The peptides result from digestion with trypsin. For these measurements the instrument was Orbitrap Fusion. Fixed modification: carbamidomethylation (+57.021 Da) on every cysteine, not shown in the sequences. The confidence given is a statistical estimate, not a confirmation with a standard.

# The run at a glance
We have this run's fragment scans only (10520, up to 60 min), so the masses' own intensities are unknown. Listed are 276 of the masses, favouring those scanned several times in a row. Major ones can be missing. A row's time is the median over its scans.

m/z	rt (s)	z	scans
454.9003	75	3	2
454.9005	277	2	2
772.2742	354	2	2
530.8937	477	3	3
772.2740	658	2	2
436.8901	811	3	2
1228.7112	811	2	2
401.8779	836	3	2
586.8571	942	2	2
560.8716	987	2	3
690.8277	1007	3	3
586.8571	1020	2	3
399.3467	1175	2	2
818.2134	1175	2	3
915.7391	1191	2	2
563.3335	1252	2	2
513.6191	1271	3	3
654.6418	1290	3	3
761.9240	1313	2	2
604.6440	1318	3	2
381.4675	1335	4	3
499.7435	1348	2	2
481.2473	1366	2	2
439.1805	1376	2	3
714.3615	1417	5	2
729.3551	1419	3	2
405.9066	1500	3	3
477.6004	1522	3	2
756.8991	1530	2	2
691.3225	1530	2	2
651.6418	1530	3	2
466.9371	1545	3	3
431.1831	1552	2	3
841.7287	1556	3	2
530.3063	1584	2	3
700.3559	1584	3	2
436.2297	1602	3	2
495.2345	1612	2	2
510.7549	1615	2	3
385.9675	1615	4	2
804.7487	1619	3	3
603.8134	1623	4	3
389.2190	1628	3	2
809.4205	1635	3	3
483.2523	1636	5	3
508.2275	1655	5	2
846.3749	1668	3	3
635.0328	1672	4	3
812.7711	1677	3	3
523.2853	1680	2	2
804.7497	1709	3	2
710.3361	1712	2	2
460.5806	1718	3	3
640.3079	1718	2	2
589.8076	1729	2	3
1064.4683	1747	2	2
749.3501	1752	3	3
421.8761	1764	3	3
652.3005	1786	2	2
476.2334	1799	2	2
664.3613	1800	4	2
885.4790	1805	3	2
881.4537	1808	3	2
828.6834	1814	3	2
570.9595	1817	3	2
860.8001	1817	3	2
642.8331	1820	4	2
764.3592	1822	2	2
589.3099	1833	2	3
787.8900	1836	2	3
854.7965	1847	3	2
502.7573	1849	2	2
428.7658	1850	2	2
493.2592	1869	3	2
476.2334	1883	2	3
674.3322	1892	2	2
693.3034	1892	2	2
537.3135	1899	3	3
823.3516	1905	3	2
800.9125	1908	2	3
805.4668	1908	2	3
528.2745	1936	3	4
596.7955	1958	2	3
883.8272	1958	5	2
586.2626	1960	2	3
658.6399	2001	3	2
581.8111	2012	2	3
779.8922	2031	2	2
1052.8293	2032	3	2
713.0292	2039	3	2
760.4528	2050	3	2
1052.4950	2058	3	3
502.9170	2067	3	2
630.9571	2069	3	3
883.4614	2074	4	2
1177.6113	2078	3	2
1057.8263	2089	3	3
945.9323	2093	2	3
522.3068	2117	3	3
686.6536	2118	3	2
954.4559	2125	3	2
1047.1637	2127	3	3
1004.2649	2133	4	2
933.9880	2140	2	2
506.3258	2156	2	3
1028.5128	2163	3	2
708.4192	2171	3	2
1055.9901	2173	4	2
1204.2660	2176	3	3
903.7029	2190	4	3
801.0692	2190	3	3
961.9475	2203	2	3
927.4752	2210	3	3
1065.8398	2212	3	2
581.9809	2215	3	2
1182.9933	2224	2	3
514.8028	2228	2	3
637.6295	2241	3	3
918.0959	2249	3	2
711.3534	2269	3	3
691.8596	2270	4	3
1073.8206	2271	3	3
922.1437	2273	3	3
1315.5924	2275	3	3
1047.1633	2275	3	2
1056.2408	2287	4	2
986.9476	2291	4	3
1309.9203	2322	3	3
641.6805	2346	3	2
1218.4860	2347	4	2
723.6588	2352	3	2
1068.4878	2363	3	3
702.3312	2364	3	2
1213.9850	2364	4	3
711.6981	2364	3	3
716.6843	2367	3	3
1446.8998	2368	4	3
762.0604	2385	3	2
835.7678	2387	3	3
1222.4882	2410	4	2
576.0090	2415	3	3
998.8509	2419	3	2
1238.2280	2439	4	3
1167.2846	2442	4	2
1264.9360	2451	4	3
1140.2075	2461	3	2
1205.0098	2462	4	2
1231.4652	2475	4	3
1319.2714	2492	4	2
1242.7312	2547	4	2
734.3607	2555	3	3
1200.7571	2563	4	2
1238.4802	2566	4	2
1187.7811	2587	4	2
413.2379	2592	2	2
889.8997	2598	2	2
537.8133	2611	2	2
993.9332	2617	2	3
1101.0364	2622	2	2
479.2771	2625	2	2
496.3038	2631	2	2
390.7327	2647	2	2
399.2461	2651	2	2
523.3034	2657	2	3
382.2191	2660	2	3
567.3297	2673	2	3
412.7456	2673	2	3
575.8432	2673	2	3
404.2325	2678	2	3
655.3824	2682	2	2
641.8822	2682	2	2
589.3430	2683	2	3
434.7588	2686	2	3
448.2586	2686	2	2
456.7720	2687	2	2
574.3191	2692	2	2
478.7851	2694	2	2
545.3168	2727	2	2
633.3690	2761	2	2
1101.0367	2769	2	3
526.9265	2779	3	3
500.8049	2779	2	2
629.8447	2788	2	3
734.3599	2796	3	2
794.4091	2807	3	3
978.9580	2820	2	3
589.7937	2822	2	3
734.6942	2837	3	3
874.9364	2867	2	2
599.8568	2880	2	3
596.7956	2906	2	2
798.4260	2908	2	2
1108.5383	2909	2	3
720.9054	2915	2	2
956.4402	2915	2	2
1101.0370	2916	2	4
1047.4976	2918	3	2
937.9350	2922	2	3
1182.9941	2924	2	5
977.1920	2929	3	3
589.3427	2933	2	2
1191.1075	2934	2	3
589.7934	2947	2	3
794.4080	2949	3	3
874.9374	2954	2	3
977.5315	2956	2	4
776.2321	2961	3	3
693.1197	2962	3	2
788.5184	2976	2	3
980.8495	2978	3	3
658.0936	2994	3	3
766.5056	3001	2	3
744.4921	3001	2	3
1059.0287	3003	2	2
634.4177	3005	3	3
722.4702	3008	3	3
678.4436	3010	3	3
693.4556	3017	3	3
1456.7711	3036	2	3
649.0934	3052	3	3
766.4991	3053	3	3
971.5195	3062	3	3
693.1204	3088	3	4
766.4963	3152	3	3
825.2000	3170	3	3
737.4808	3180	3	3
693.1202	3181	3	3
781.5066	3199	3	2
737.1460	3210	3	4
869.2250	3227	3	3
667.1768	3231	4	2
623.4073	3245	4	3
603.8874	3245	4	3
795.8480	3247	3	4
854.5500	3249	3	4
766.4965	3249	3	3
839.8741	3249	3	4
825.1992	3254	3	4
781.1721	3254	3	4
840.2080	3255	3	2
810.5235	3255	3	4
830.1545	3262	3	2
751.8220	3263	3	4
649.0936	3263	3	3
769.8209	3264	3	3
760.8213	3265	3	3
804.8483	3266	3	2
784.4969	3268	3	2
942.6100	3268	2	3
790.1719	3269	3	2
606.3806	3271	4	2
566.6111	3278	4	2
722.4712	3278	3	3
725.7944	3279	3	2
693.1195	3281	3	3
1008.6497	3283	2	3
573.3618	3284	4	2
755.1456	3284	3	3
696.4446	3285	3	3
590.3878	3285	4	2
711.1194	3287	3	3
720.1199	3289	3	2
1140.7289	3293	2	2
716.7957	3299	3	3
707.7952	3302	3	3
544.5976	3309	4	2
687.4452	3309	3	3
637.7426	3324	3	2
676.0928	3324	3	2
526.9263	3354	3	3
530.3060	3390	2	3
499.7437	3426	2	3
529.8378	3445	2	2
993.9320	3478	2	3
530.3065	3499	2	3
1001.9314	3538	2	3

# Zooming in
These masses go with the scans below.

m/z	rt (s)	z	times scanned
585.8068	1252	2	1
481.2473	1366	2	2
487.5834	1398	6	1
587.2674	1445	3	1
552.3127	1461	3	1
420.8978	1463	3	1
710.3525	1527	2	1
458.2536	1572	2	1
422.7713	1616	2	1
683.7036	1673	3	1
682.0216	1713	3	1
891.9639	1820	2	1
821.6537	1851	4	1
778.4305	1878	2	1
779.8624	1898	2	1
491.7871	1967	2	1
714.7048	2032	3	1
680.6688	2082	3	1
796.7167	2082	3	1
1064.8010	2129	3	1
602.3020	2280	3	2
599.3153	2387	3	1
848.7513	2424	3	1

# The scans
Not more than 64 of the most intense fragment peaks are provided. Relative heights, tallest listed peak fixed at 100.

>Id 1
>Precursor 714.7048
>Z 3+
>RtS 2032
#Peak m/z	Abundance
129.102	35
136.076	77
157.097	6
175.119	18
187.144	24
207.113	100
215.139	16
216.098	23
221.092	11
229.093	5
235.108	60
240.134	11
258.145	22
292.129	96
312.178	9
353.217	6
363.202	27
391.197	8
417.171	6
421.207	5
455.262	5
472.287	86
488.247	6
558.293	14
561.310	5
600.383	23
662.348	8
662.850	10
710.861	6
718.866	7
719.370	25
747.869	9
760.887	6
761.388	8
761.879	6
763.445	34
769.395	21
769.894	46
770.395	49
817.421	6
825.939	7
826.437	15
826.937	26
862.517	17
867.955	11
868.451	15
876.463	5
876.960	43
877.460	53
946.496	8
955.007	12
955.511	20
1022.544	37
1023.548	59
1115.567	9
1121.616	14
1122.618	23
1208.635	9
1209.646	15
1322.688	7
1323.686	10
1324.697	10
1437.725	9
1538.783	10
What each peak is: 175.119 y1; 472.287 y4; 600.383 y5; 763.445 y6; 862.517 y7; 1022.544 y8; 1121.616 y9; 561.310 y9++; 1208.635 y10; 1322.688 y11; 718.866 y12++; 769.395 y13++; 825.939 y14++; 876.463 y15++; 235.108 b2; 292.129 b3; 391.197 b4; 455.262 y4-NH3; 760.887 y13-NH3++; 817.421 y14-NH3++; 207.113 a2; 363.202 a4; 129.102 internal GV-CO; 157.097 internal GV; 187.144 internal TL-CO; 215.139 internal TL; 216.098 internal TN; 221.092 internal YG; 229.093 internal NN; 240.134 internal GVT-H2O; 258.145 internal GVT; 417.171 internal TNNS; 421.207 internal YGVT; 136.076 immonium Y; 761.388 y13-NH3++ 13C; 1323.686 y11 13C; 1324.697 y11 13C2
Top candidate: AYGVTLTNNSVCVYKPTVR (0.99)

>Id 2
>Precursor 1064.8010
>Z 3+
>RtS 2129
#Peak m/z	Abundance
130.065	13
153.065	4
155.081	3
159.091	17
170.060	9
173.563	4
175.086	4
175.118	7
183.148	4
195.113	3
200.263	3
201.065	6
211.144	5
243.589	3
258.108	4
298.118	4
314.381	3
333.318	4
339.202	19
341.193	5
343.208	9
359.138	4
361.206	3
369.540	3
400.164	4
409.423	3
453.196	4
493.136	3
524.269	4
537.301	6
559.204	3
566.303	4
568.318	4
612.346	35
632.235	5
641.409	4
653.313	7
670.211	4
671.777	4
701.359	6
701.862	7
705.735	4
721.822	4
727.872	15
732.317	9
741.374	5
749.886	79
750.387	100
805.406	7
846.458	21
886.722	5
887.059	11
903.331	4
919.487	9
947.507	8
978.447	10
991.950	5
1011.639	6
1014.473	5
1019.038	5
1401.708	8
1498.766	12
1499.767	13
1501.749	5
What each peak is: no assignments
Top candidate: no reliable match

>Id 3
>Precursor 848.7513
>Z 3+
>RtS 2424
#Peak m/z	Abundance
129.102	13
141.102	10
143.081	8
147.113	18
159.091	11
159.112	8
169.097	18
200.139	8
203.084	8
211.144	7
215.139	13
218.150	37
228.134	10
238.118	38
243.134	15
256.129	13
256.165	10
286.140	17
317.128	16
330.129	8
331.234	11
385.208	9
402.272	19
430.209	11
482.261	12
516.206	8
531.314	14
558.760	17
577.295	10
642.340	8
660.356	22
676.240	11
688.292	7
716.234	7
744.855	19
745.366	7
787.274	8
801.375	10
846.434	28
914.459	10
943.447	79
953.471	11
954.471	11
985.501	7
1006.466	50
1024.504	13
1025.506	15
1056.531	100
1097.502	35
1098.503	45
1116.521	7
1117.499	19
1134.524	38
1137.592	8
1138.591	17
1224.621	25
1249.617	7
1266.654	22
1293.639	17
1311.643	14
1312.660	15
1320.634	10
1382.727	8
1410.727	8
What each peak is: 147.113 y1; 218.150 y2; 331.234 y3; 402.272 y4; 531.314 y5; 660.356 y6; 846.434 y7; 1006.466 y8; 1134.524 y9; 1320.634 y11; 744.855 y13++; 143.081 b2; 256.165 b3; 385.208 b4; 943.447 b9; 1056.531 b10; 577.295 b11++; 1224.621 b12; 1311.643 b13; 1410.727 b14; 129.102 y1-H2O; 200.139 y2-H2O; 642.340 y6-H2O; 1116.521 y9-H2O; 1117.499 y9-NH3; 558.760 y9-H2O++; 1293.639 b13-H2O; 1098.503 b20-H2O++; 1382.727 a14; 141.102 internal PA-CO; 169.097 internal PA; 211.144 internal LP; 215.139 internal LE-CO; 228.134 internal VQ; 238.118 internal PAS-H2O; 243.134 internal LE; 256.129 internal PAS; 286.140 internal GDL; 330.129 internal EEA; 516.206 internal WEEA; 159.091 immonium W
Top candidate: AALEETRGDLPASVQCWEEAIAK (0.99)

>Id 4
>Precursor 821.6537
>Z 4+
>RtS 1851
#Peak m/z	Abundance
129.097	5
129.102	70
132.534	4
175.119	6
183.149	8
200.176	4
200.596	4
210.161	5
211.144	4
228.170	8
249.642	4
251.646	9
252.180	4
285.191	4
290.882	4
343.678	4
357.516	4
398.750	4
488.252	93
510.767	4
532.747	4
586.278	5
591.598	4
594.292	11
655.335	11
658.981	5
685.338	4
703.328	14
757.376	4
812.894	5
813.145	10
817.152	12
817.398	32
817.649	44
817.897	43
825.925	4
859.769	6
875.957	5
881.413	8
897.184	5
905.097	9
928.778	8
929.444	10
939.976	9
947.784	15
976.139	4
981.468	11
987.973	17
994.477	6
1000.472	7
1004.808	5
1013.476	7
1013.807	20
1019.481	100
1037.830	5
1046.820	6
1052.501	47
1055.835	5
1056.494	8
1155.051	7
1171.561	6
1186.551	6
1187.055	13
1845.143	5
What each peak is: 175.119 y1; 251.646 y4++; 488.252 y9++; 594.292 y11++; 703.328 y13++; 987.973 y18++; 658.981 y18+++; 1052.501 y19++; 1186.551 y22++; 881.413 y25+++; 905.097 y26+++; 928.778 y27+++; 947.784 y28+++; 981.468 y29+++; 1000.472 y30+++; 1019.481 y31+++; 228.170 b2; 285.191 b3; 655.335 b15++; 825.925 b18++; 939.976 b20++; 1155.051 b24++; 210.161 b2-H2O; 211.144 b2-NH3; 200.176 a2; 817.152 precursor-H2O++++; 817.398 precursor-H2O++++ 13C; 817.649 precursor-H2O++++ 13C2; 817.897 precursor-H2O++++ 13C3; 1187.055 y22++ 13C
Top candidate: KVGGTGAAGGRPGNEPMLVEMSPDGSSLENGRR (0.99)

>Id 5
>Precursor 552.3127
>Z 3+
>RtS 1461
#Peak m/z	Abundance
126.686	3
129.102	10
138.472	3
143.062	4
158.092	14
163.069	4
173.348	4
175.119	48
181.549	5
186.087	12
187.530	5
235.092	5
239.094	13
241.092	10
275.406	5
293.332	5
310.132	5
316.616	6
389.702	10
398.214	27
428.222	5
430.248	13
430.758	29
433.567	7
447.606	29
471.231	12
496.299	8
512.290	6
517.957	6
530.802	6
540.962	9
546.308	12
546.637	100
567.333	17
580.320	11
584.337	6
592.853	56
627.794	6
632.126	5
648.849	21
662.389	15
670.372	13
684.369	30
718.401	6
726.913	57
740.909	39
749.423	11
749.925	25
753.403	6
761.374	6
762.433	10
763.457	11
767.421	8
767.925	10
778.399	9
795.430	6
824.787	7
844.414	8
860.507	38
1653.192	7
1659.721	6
What each peak is: 175.119 y1; 496.299 y4; 567.333 y5; 763.457 y7; 860.507 y8; 430.758 y8++; 592.853 y11++; 447.606 y12+++; 186.087 b2; 471.231 b4; 398.214 b7++; 580.320 b11++; 648.849 b12++; 684.369 b13++; 740.909 b14++; 584.337 y11-NH3++; 662.389 y12-NH3++; 726.913 y13-NH3++; 762.433 y14-NH3++; 778.399 b7-NH3; 389.702 b7-NH3++; 158.092 a2; 546.308 precursor-H2O+++; 546.637 precursor-NH3+++
Top candidate: NAERPARPPVAHALR (0.99)

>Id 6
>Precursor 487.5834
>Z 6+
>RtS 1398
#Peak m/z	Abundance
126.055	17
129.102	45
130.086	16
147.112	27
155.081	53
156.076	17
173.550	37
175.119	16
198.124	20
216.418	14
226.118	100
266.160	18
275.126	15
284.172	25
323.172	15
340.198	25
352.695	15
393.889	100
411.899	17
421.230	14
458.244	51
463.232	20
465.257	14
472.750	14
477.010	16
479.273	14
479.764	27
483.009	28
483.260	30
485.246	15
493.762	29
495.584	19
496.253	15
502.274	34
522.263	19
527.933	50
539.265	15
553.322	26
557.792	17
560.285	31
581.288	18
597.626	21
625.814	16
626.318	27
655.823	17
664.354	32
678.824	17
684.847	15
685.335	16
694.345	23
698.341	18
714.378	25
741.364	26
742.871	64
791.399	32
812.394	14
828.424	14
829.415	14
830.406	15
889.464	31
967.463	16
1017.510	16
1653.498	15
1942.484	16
What each peak is: 147.112 y1; 284.172 y2; 421.230 y3; 625.814 y10++; 694.345 y11++; 463.232 y11+++; 742.871 y12++; 495.584 y12+++; 791.399 y13++; 527.933 y13+++; 560.285 y14+++; 155.081 b2; 226.118 b3; 323.172 b4; 352.695 b7++; 458.244 b9++; 493.762 b10++; 557.792 b11++; 129.102 y1-H2O; 130.086 y1-NH3; 266.160 y2-H2O; 685.335 y11-H2O++; 485.246 b10-NH3++; 198.124 a3; 275.126 internal HH; 465.257 internal PRPN; 479.273 internal PQPR; 664.354 internal PRPNAQ
Top candidate: PGAPQPRPNAQQPPPHHRPSSQHHHK (0.99)

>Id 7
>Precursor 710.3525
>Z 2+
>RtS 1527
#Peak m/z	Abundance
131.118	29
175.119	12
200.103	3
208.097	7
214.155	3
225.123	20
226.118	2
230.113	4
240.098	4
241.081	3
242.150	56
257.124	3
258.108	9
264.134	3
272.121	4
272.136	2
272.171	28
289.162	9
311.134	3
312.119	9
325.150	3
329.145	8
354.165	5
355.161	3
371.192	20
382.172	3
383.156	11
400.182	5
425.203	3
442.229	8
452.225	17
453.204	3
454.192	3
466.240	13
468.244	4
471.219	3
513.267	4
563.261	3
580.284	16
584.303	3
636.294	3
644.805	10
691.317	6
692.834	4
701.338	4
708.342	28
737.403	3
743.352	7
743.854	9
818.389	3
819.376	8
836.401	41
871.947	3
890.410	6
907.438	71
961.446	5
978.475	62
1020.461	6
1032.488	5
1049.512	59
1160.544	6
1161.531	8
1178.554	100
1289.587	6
What each peak is: 175.119 y1; 289.162 y2; 452.225 y3; 580.284 y4; 708.342 y5; 836.401 y6; 907.438 y7; 978.475 y8; 1049.512 y9; 1178.554 y10; 242.150 b2; 371.192 b3; 442.229 b4; 513.267 b5; 584.303 b6; 272.136 y2-NH3; 563.261 y4-NH3; 691.317 y5-NH3; 819.376 y6-NH3; 890.410 y7-NH3; 961.446 y8-NH3; 1032.488 y9-NH3; 1160.544 y10-H2O; 1161.531 y10-NH3; 1289.587 y11-NH3; 644.805 y11-H2O++; 225.123 b2-NH3; 354.165 b3-NH3; 425.203 b4-NH3; 214.155 a2; 200.103 internal AQ; 230.113 internal QE-CO; 240.098 internal QE-H2O; 257.124 internal QQ; 258.108 internal QE; 311.134 internal QEA-H2O; 329.145 internal QEA; 400.182 internal QEAA
Top candidate: LQEAAAQQQYNR (0.99)

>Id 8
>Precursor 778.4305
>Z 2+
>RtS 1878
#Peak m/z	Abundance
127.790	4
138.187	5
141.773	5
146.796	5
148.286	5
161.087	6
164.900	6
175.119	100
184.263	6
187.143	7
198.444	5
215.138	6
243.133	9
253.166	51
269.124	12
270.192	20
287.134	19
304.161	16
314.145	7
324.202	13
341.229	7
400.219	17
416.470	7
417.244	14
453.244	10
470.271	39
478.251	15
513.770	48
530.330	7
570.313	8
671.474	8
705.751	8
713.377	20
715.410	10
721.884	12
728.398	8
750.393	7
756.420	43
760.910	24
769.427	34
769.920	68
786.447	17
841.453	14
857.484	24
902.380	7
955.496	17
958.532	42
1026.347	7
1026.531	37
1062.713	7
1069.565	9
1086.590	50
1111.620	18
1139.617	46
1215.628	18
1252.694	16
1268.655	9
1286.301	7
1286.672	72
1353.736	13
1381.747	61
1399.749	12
What each peak is: 175.119 y1; 304.161 y2; 417.244 y3; 530.330 y4; 715.410 y6; 786.447 y7; 857.484 y8; 958.532 y9; 1086.590 y10; 1215.628 y11; 1286.672 y12; 721.884 y13++; 270.192 b2; 341.229 b3; 470.271 b4; 841.453 b8; 955.496 b9; 478.251 b9++; 1026.531 b10; 513.770 b10++; 1139.617 b11; 570.313 b11++; 1252.694 b12; 1381.747 b13; 287.134 y2-NH3; 400.219 y3-NH3; 1069.565 y10-NH3; 1268.655 y12-H2O; 713.377 y13-NH3++; 253.166 b2-NH3; 324.202 b3-NH3; 453.244 b4-NH3; 1111.620 a11; 769.427 precursor-H2O++; 769.920 precursor-NH3++; 215.138 internal LE-CO; 243.133 internal LE
Top candidate: LRAEQTAANALLER (0.99)

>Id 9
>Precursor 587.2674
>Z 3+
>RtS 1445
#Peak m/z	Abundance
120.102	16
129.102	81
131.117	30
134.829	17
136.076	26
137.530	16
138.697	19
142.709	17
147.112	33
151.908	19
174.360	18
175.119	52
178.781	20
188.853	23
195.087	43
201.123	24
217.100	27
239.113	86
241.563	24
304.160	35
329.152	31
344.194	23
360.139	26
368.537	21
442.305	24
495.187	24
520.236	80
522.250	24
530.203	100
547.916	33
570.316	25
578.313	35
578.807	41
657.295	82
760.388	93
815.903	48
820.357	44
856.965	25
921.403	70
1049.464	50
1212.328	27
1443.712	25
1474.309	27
What each peak is: 175.119 y1; 304.160 y2; 520.236 y4; 657.295 y5; 329.152 y5++; 820.357 y6; 921.403 y7; 1049.464 y8; 239.113 b2; 360.139 internal EET; 136.076 immonium Y
Top candidate: THEETIQTYHSEER (0.99)

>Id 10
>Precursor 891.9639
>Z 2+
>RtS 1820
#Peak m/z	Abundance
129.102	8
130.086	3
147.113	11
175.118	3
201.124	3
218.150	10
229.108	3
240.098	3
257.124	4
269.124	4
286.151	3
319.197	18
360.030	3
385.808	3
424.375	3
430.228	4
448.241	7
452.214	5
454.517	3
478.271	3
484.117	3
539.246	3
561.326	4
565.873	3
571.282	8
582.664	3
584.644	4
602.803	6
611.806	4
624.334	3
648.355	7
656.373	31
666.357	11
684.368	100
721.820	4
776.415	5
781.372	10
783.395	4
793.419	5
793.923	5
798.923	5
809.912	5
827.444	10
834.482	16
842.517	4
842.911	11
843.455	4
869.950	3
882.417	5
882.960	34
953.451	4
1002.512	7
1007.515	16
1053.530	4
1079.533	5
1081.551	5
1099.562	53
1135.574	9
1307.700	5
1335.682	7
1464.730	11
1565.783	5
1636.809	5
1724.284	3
What each peak is: 147.113 y1; 218.150 y2; 319.197 y3; 448.241 y4; 561.326 y5; 648.355 y6; 776.415 y7; 1002.512 y9; 1099.562 y10; 827.444 y15++; 286.151 b2; 571.282 b5; 684.368 b6; 1007.515 b9; 1135.574 b10; 611.806 b11++; 1335.682 b12; 1464.730 b13; 1565.783 b14; 783.395 b14++; 1636.809 b15; 129.102 y1-H2O; 130.086 y1-NH3; 201.124 y2-NH3; 430.228 y4-H2O; 1081.551 y10-H2O; 269.124 b2-NH3; 666.357 b6-H2O; 602.803 b11-H2O++; 809.912 b15-H2O++; 656.373 a6; 1307.700 a12; 882.960 precursor-H2O++; 452.214 internal PPEQ; 539.246 internal PPEQS
Top candidate: EREVGIPPEQSLETAK (0.99)

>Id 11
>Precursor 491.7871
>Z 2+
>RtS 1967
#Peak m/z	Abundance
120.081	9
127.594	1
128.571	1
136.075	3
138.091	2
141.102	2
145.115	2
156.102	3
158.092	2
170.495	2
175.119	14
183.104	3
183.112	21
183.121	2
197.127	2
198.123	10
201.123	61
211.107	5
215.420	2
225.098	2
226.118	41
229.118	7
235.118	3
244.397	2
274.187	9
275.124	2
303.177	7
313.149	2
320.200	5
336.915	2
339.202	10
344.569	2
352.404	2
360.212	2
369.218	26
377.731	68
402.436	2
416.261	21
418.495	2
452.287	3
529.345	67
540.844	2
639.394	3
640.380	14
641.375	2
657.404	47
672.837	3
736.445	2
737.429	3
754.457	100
What each peak is: 175.119 y1; 303.177 y2; 416.261 y3; 529.345 y4; 657.404 y5; 754.457 y6; 377.731 y6++; 229.118 b2; 158.092 y1-NH3; 640.380 y5-NH3; 737.429 y6-NH3; 369.218 y6-NH3++; 211.107 b2-H2O; 201.123 a2; 197.127 internal VP; 198.123 internal PQ-CO; 226.118 internal PQ; 339.202 internal PQL; 452.287 internal PQLL
Top candidate: EVPQLLQR (0.99)

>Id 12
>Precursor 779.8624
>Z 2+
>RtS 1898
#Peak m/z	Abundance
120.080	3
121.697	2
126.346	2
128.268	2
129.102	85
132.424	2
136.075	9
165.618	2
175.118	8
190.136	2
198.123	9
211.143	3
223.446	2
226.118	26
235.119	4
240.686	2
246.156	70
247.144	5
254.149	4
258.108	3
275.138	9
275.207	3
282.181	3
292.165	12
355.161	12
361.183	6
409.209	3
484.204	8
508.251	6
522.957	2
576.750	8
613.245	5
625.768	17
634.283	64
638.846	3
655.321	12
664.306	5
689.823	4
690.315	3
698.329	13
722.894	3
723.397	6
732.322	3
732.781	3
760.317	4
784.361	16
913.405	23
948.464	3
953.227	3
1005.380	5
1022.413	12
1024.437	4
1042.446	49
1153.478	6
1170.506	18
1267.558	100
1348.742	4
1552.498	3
What each peak is: 175.118 y1; 246.156 y2; 361.183 y3; 508.251 y4; 655.321 y5; 784.361 y6; 913.405 y7; 1042.446 y8; 1170.506 y9; 1267.558 y10; 634.283 y10++; 698.329 y11++; 292.165 b2; 1024.437 y8-H2O; 1153.478 y9-NH3; 576.750 y9-H2O++; 625.768 y10-NH3++; 689.823 y11-NH3++; 275.138 b2-NH3; 198.123 internal PQ-CO; 226.118 internal PQ; 258.108 internal QE; 355.161 internal PQE; 484.204 internal PQEE; 613.245 internal PQEEE; 760.317 internal PQEEEF; 120.080 immonium F; 136.075 immonium Y
Top candidate: YKPQEEEFFDAR (0.99)

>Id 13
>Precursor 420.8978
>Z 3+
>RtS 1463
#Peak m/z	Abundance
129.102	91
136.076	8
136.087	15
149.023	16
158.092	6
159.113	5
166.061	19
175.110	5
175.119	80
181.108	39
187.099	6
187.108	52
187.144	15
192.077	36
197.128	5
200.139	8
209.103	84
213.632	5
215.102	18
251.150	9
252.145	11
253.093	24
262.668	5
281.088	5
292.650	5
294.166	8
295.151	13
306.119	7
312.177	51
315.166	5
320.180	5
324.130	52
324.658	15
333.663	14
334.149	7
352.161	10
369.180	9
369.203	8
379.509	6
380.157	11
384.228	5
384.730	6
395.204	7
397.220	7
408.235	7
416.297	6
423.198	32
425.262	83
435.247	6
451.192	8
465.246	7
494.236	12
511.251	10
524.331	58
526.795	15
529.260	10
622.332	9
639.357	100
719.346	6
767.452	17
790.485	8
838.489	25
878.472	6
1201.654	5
What each peak is: 175.119 y1; 312.177 y2; 425.262 y3; 524.331 y4; 262.668 y4++; 639.357 y5; 320.180 y5++; 767.452 y6; 384.228 y6++; 838.489 y7; 526.795 y9++; 397.220 y10+++; 209.103 b2; 324.130 b3; 423.198 b4; 494.236 b5; 622.332 b6; 369.180 b7++; 158.092 y1-NH3; 294.166 y2-H2O; 295.151 y2-NH3; 408.235 y3-NH3; 306.119 b3-H2O; 719.346 b7-H2O; 181.108 a2; 395.204 a4; 187.108 internal DV-CO; 200.139 internal AK; 215.102 internal DV; 251.150 internal LH; 253.093 internal HD; 315.166 internal AKD; 352.161 internal HDV; 465.246 internal DVLH
Top candidate: AHDVAKDVLHR (0.99)

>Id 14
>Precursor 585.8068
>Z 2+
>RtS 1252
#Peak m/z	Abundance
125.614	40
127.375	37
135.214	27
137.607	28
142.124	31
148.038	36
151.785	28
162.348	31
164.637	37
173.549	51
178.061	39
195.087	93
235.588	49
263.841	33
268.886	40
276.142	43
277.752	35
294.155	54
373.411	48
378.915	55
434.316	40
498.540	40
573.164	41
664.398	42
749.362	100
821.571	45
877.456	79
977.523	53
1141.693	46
What each peak is: 749.362 y7; 877.456 y8; 195.087 b2; 294.155 b3; 276.142 b3-H2O
Top candidate: GHVKPMATSSR (0.90)

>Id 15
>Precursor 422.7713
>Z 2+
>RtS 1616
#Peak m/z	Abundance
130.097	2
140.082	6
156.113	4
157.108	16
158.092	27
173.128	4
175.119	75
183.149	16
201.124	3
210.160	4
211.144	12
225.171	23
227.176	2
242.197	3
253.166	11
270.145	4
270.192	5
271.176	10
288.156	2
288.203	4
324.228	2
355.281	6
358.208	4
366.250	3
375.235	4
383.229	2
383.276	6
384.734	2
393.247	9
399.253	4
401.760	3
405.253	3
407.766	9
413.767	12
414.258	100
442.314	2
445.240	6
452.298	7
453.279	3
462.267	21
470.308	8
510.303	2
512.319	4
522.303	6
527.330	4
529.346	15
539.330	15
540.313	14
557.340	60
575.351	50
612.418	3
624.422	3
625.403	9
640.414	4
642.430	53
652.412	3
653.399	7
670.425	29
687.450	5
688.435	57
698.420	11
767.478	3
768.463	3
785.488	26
What each peak is: 175.119 y1; 288.203 y2; 375.235 y3; 462.267 y4; 575.351 y5; 688.435 y6; 270.192 b2; 383.276 b3; 470.308 b4; 557.340 b5; 670.425 b6; 157.108 y1-H2O; 158.092 y1-NH3; 271.176 y2-NH3; 358.208 y3-NH3; 445.240 y4-NH3; 253.166 b2-NH3; 366.250 b3-NH3; 452.298 b4-H2O; 453.279 b4-NH3; 539.330 b5-H2O; 540.313 b5-NH3; 652.412 b6-H2O; 653.399 b6-NH3; 242.197 a2; 355.281 a3; 442.314 a4; 529.346 a5; 642.430 a6; 413.767 precursor-H2O++; 414.258 precursor-NH3++; 173.128 internal IS-CO; 201.124 internal IS; 227.176 internal LI; 270.145 internal ISS-H2O; 288.156 internal ISS
Top candidate: RLISSLR (0.99)

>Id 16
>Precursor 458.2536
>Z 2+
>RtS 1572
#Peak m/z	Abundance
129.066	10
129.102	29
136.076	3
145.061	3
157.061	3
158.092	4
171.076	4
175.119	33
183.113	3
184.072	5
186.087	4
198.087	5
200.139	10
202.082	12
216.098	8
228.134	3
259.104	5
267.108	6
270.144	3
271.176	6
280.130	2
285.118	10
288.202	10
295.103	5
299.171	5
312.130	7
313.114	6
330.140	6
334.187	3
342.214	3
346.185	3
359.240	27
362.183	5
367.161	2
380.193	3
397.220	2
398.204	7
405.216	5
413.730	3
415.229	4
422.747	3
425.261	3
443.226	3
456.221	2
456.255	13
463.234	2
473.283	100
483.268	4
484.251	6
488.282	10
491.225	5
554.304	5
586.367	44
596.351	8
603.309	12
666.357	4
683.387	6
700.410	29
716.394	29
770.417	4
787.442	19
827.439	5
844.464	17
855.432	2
What each peak is: 175.119 y1; 288.202 y2; 359.240 y3; 473.283 y4; 586.367 y5; 700.410 y6; 787.442 y7; 844.464 y8; 129.066 b2; 216.098 b3; 330.140 b4; 443.226 b5; 158.092 y1-NH3; 271.176 y2-NH3; 342.214 y3-NH3; 456.255 y4-NH3; 683.387 y6-NH3; 770.417 y7-NH3; 827.439 y8-NH3; 413.730 y8-H2O++; 198.087 b3-H2O; 312.130 b4-H2O; 313.114 b4-NH3; 415.229 a5; 145.061 internal GS; 184.072 internal SN-H2O; 186.087 internal NA; 200.139 internal NI-CO; 202.082 internal SN; 228.134 internal NI; 259.104 internal GSN; 299.171 internal INA
Top candidate: AGSNINAIR (0.99)

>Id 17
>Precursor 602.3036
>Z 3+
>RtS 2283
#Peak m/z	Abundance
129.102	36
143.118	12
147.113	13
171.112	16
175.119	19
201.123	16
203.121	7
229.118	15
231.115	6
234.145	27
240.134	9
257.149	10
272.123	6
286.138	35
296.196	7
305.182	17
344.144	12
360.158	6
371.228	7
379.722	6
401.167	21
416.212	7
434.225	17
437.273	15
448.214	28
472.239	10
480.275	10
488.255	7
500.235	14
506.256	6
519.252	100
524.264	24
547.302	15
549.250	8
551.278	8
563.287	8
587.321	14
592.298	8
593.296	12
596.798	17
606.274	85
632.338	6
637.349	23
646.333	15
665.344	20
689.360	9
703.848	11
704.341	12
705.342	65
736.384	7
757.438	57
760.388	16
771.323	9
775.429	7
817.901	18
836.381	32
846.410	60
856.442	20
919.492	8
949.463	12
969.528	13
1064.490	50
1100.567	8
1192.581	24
What each peak is: 147.113 y1; 234.145 y2; 305.182 y3; 434.225 y4; 549.250 y5; 606.274 y6; 705.342 y7; 836.381 y8; 949.463 y9; 1064.490 y10; 1192.581 y11; 596.798 y11++; 646.333 y12++; 703.848 y13++; 760.388 y14++; 817.901 y15++; 846.410 y16++; 171.112 b2; 286.138 b3; 856.442 b8; 969.528 b9; 1100.567 b10; 129.102 y1-H2O; 416.212 y4-H2O; 143.118 a2; 201.123 internal DI-CO; 203.121 internal MV-CO; 229.118 internal DI; 231.115 internal MV; 272.123 internal VGD; 344.144 internal DID; 360.158 internal DLM; 401.167 internal GDID; 488.255 internal KDLM
Top candidate: IGDIDVKDLMVGDEASK (0.99)

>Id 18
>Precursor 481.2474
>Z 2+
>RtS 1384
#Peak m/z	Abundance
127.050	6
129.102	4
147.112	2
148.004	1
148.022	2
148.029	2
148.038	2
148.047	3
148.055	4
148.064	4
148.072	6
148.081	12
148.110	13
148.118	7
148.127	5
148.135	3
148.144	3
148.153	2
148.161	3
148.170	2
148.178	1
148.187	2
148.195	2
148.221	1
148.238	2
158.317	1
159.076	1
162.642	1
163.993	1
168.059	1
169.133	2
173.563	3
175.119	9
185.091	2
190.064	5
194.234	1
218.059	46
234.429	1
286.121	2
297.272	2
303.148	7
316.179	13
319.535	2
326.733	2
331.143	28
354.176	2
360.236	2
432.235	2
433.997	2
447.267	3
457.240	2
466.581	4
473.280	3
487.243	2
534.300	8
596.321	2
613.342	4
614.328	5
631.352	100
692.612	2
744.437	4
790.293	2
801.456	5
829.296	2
What each peak is: 175.119 y1; 360.236 y3; 447.267 y4; 534.300 y5; 631.352 y6; 316.179 y6++; 744.437 y7; 801.456 y8; 218.059 b2; 331.143 b3; 613.342 y6-H2O; 614.328 y6-NH3; 190.064 a2; 303.148 a3; 185.091 internal PS; 457.240 internal PSSGK
Top candidate: CGLPSSGKR (0.99)

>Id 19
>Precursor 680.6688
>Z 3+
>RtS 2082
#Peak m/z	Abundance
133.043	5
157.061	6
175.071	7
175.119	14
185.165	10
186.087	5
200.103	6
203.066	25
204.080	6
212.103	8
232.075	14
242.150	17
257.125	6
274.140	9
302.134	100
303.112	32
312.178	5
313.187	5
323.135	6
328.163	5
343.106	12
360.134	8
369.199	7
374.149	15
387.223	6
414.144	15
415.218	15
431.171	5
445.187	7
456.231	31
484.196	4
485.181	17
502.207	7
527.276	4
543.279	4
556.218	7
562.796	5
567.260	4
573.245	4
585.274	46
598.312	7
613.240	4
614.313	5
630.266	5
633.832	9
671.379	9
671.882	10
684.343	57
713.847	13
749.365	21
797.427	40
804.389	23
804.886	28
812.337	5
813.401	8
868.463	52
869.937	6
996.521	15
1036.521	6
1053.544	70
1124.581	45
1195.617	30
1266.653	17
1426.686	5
What each peak is: 175.119 y1; 312.178 y2; 369.199 y3; 456.231 y4; 585.274 y5; 684.343 y6; 797.427 y7; 868.463 y8; 996.521 y9; 1053.544 y10; 527.276 y10++; 1124.581 y11; 562.796 y11++; 1195.617 y12; 598.312 y12++; 1266.653 y13; 633.832 y13++; 1426.686 y14; 713.847 y14++; 749.365 y15++; 813.401 y16++; 869.937 y17++; 203.066 b2; 302.134 b3; 415.218 b4; 543.279 b5; 614.313 b6; 567.260 y5-H2O; 1036.521 y10-NH3; 804.389 y16-H2O++; 804.886 y16-NH3++; 175.071 a2; 274.140 a3; 387.223 a4; 186.087 internal GQ; 200.103 internal QA; 204.080 internal AC-CO; 232.075 internal AC; 242.150 internal IQ; 257.125 internal AGQ; 303.112 internal ACA; 313.187 internal IQA; 328.163 internal AAGQ; 360.134 internal QAC; 374.149 internal ACAA; 431.171 internal QACA; 133.043 immonium C(cam)
Top candidate: SDVIQACAAAGQALVESGHR (0.99)

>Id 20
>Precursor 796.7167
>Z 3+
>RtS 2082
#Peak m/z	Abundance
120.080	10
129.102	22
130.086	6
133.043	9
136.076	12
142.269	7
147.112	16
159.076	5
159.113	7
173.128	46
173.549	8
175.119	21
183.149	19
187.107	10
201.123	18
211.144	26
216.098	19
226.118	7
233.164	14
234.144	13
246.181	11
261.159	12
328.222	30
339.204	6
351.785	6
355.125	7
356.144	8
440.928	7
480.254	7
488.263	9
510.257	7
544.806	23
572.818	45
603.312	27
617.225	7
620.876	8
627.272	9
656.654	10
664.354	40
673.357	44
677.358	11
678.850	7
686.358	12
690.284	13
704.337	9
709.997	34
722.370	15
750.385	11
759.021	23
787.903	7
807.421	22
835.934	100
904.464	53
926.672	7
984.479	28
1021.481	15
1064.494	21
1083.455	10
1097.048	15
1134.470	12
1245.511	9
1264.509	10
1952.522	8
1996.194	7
What each peak is: 175.119 y1; 572.818 y9++; 678.850 y11++; 722.370 y12++; 807.421 y14++; 835.934 y15++; 904.464 y16++; 984.479 y17++; 656.654 y17+++; 1064.494 y18++; 709.997 y18+++; 759.021 y19+++; 261.159 b2; 233.164 a2; 120.080 immonium F; 133.043 immonium C(cam)
Top candidate: IFCCHGGLSPDLQAMEQIRR (0.90)

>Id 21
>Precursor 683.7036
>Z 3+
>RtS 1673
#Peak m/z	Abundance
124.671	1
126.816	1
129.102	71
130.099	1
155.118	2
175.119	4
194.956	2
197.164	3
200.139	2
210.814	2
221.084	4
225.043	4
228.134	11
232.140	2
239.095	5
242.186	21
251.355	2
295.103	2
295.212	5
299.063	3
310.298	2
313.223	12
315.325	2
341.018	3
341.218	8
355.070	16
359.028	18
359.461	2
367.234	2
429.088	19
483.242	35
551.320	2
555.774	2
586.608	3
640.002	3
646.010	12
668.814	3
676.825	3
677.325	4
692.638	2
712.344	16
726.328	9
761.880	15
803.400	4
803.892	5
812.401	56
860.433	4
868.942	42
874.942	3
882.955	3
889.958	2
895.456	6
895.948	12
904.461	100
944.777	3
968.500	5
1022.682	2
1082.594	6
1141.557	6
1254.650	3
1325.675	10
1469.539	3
What each peak is: 175.119 y1; 232.140 y2; 483.242 y4; 726.328 y6; 555.774 y9++; 676.825 y11++; 712.344 y12++; 761.880 y13++; 812.401 y14++; 868.942 y15++; 904.461 y16++; 646.010 y17+++; 242.186 b2; 313.223 b3; 803.400 y14-H2O++; 803.892 y14-NH3++; 860.433 y15-NH3++; 895.456 y16-H2O++; 895.948 y16-NH3++; 295.212 b3-H2O; 200.139 internal KA; 677.325 y11++ 13C
Top candidate: LKAITVANQIRDQDHNGR (0.99)

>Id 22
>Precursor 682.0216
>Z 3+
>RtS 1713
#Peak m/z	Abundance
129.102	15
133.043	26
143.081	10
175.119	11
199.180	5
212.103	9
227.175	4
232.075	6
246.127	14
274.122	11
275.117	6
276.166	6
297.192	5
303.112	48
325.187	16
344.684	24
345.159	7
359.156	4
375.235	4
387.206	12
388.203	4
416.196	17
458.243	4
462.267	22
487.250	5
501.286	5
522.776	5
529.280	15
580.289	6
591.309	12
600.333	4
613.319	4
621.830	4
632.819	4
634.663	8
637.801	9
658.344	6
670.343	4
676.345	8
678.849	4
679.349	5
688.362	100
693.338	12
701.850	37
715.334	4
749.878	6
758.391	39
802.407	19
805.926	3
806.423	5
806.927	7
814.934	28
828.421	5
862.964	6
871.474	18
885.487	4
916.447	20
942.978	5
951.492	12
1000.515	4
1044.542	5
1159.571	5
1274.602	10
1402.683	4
What each peak is: 175.119 y1; 276.166 y2; 375.235 y3; 462.267 y4; 591.309 y5; 688.362 y6; 344.684 y6++; 802.407 y7; 916.447 y8; 1044.542 y9; 522.776 y9++; 1159.571 y10; 580.289 y10++; 1274.602 y11; 637.801 y11++; 1402.683 y12; 701.850 y12++; 758.391 y13++; 814.934 y14++; 871.474 y15++; 951.492 y16++; 634.663 y16+++; 658.344 y17+++; 143.081 b2; 303.112 b3; 416.196 b4; 529.280 b5; 885.487 b8; 1000.515 b9; 621.830 b11++; 678.849 b12++; 693.338 y12-NH3++; 749.878 y13-NH3++; 805.926 y14-H2O++; 806.423 y14-NH3++; 862.964 y15-NH3++; 942.978 y16-NH3++; 613.319 b11-NH3++; 275.117 a3; 388.203 a4; 501.286 a5; 676.345 precursor-NH3+++; 199.180 internal LL-CO; 212.103 internal NP; 227.175 internal LL; 232.075 internal AC; 246.127 internal CL-CO; 274.122 internal CL; 345.159 internal ACL; 359.156 internal KDD; 387.206 internal CLL; 458.243 internal ACLL; 487.250 internal KDDK; 133.043 immonium C(cam); 679.349 b12++ 13C; 806.927 y14-NH3++ 13C
Top candidate: AACLLIKDDKNNPESVTR (0.99)

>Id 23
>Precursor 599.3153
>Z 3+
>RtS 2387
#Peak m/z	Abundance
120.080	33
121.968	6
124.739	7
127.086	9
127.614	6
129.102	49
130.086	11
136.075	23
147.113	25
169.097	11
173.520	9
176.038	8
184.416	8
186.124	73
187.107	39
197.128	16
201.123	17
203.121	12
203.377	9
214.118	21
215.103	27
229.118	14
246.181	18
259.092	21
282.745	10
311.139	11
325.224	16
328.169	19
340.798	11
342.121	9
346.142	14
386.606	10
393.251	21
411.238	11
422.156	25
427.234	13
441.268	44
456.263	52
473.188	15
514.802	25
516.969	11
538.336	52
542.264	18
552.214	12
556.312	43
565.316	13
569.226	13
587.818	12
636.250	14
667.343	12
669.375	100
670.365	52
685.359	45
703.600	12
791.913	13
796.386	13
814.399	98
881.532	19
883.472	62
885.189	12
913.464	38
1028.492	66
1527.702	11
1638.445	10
What each peak is: 147.113 y1; 246.181 y2; 393.251 y3; 197.128 y3++; 556.312 y4; 685.359 y5; 814.399 y6; 913.464 y7; 1028.492 y8; 791.913 y13++; 214.118 b2; 538.336 b5; 669.375 b6; 883.472 b8; 129.102 y1-H2O; 130.086 y1-NH3; 667.343 y5-H2O; 796.386 y6-H2O; 186.124 a2; 187.107 internal VD-CO; 201.123 internal VE-CO; 215.103 internal VD; 229.118 internal VE; 259.092 internal EE; 311.139 internal YF; 325.224 internal VKP; 328.169 internal PVM; 346.142 internal MVD; 422.156 internal EEY; 427.234 internal PVMV; 456.263 internal KPVM; 473.188 internal DVEE; 542.264 internal PVMVD; 569.226 internal EEYF; 120.080 immonium F; 136.075 immonium Y
Top candidate: NVKPVMVDVEEYFVK (0.99)

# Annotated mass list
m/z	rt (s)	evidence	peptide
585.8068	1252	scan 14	GHVKPMATSSR
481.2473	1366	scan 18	CGLPSSGKR
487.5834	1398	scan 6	PGAPQPRPNAQQPPPHHRPSSQHHHK
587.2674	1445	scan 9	THEETIQTYHSEER
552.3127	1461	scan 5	NAERPARPPVAHALR
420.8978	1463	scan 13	AHDVAKDVLHR
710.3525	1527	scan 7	LQEAAAQQQYNR
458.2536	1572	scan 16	AGSNINAIR
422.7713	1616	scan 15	RLISSLR
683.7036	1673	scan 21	LKAITVANQIRDQDHNGR
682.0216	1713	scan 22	AACLLIKDDKNNPESVTR
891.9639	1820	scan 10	EREVGIPPEQSLETAK
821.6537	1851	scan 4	KVGGTGAAGGRPGNEPMLVEMSPDGSSLENGRR
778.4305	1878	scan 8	LRAEQTAANALLER
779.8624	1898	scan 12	YKPQEEEFFDAR
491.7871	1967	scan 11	EVPQLLQR
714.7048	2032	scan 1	AYGVTLTNNSVCVYKPTVR
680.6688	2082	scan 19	SDVIQACAAAGQALVESGHR
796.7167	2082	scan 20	IFCCHGGLSPDLQAMEQIRR
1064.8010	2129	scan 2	unlabelled
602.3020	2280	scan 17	IGDIDVKDLMVGDEASK
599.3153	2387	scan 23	NVKPVMVDVEEYFVK
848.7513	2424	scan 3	AALEETRGDLPASVQCWEEAIAK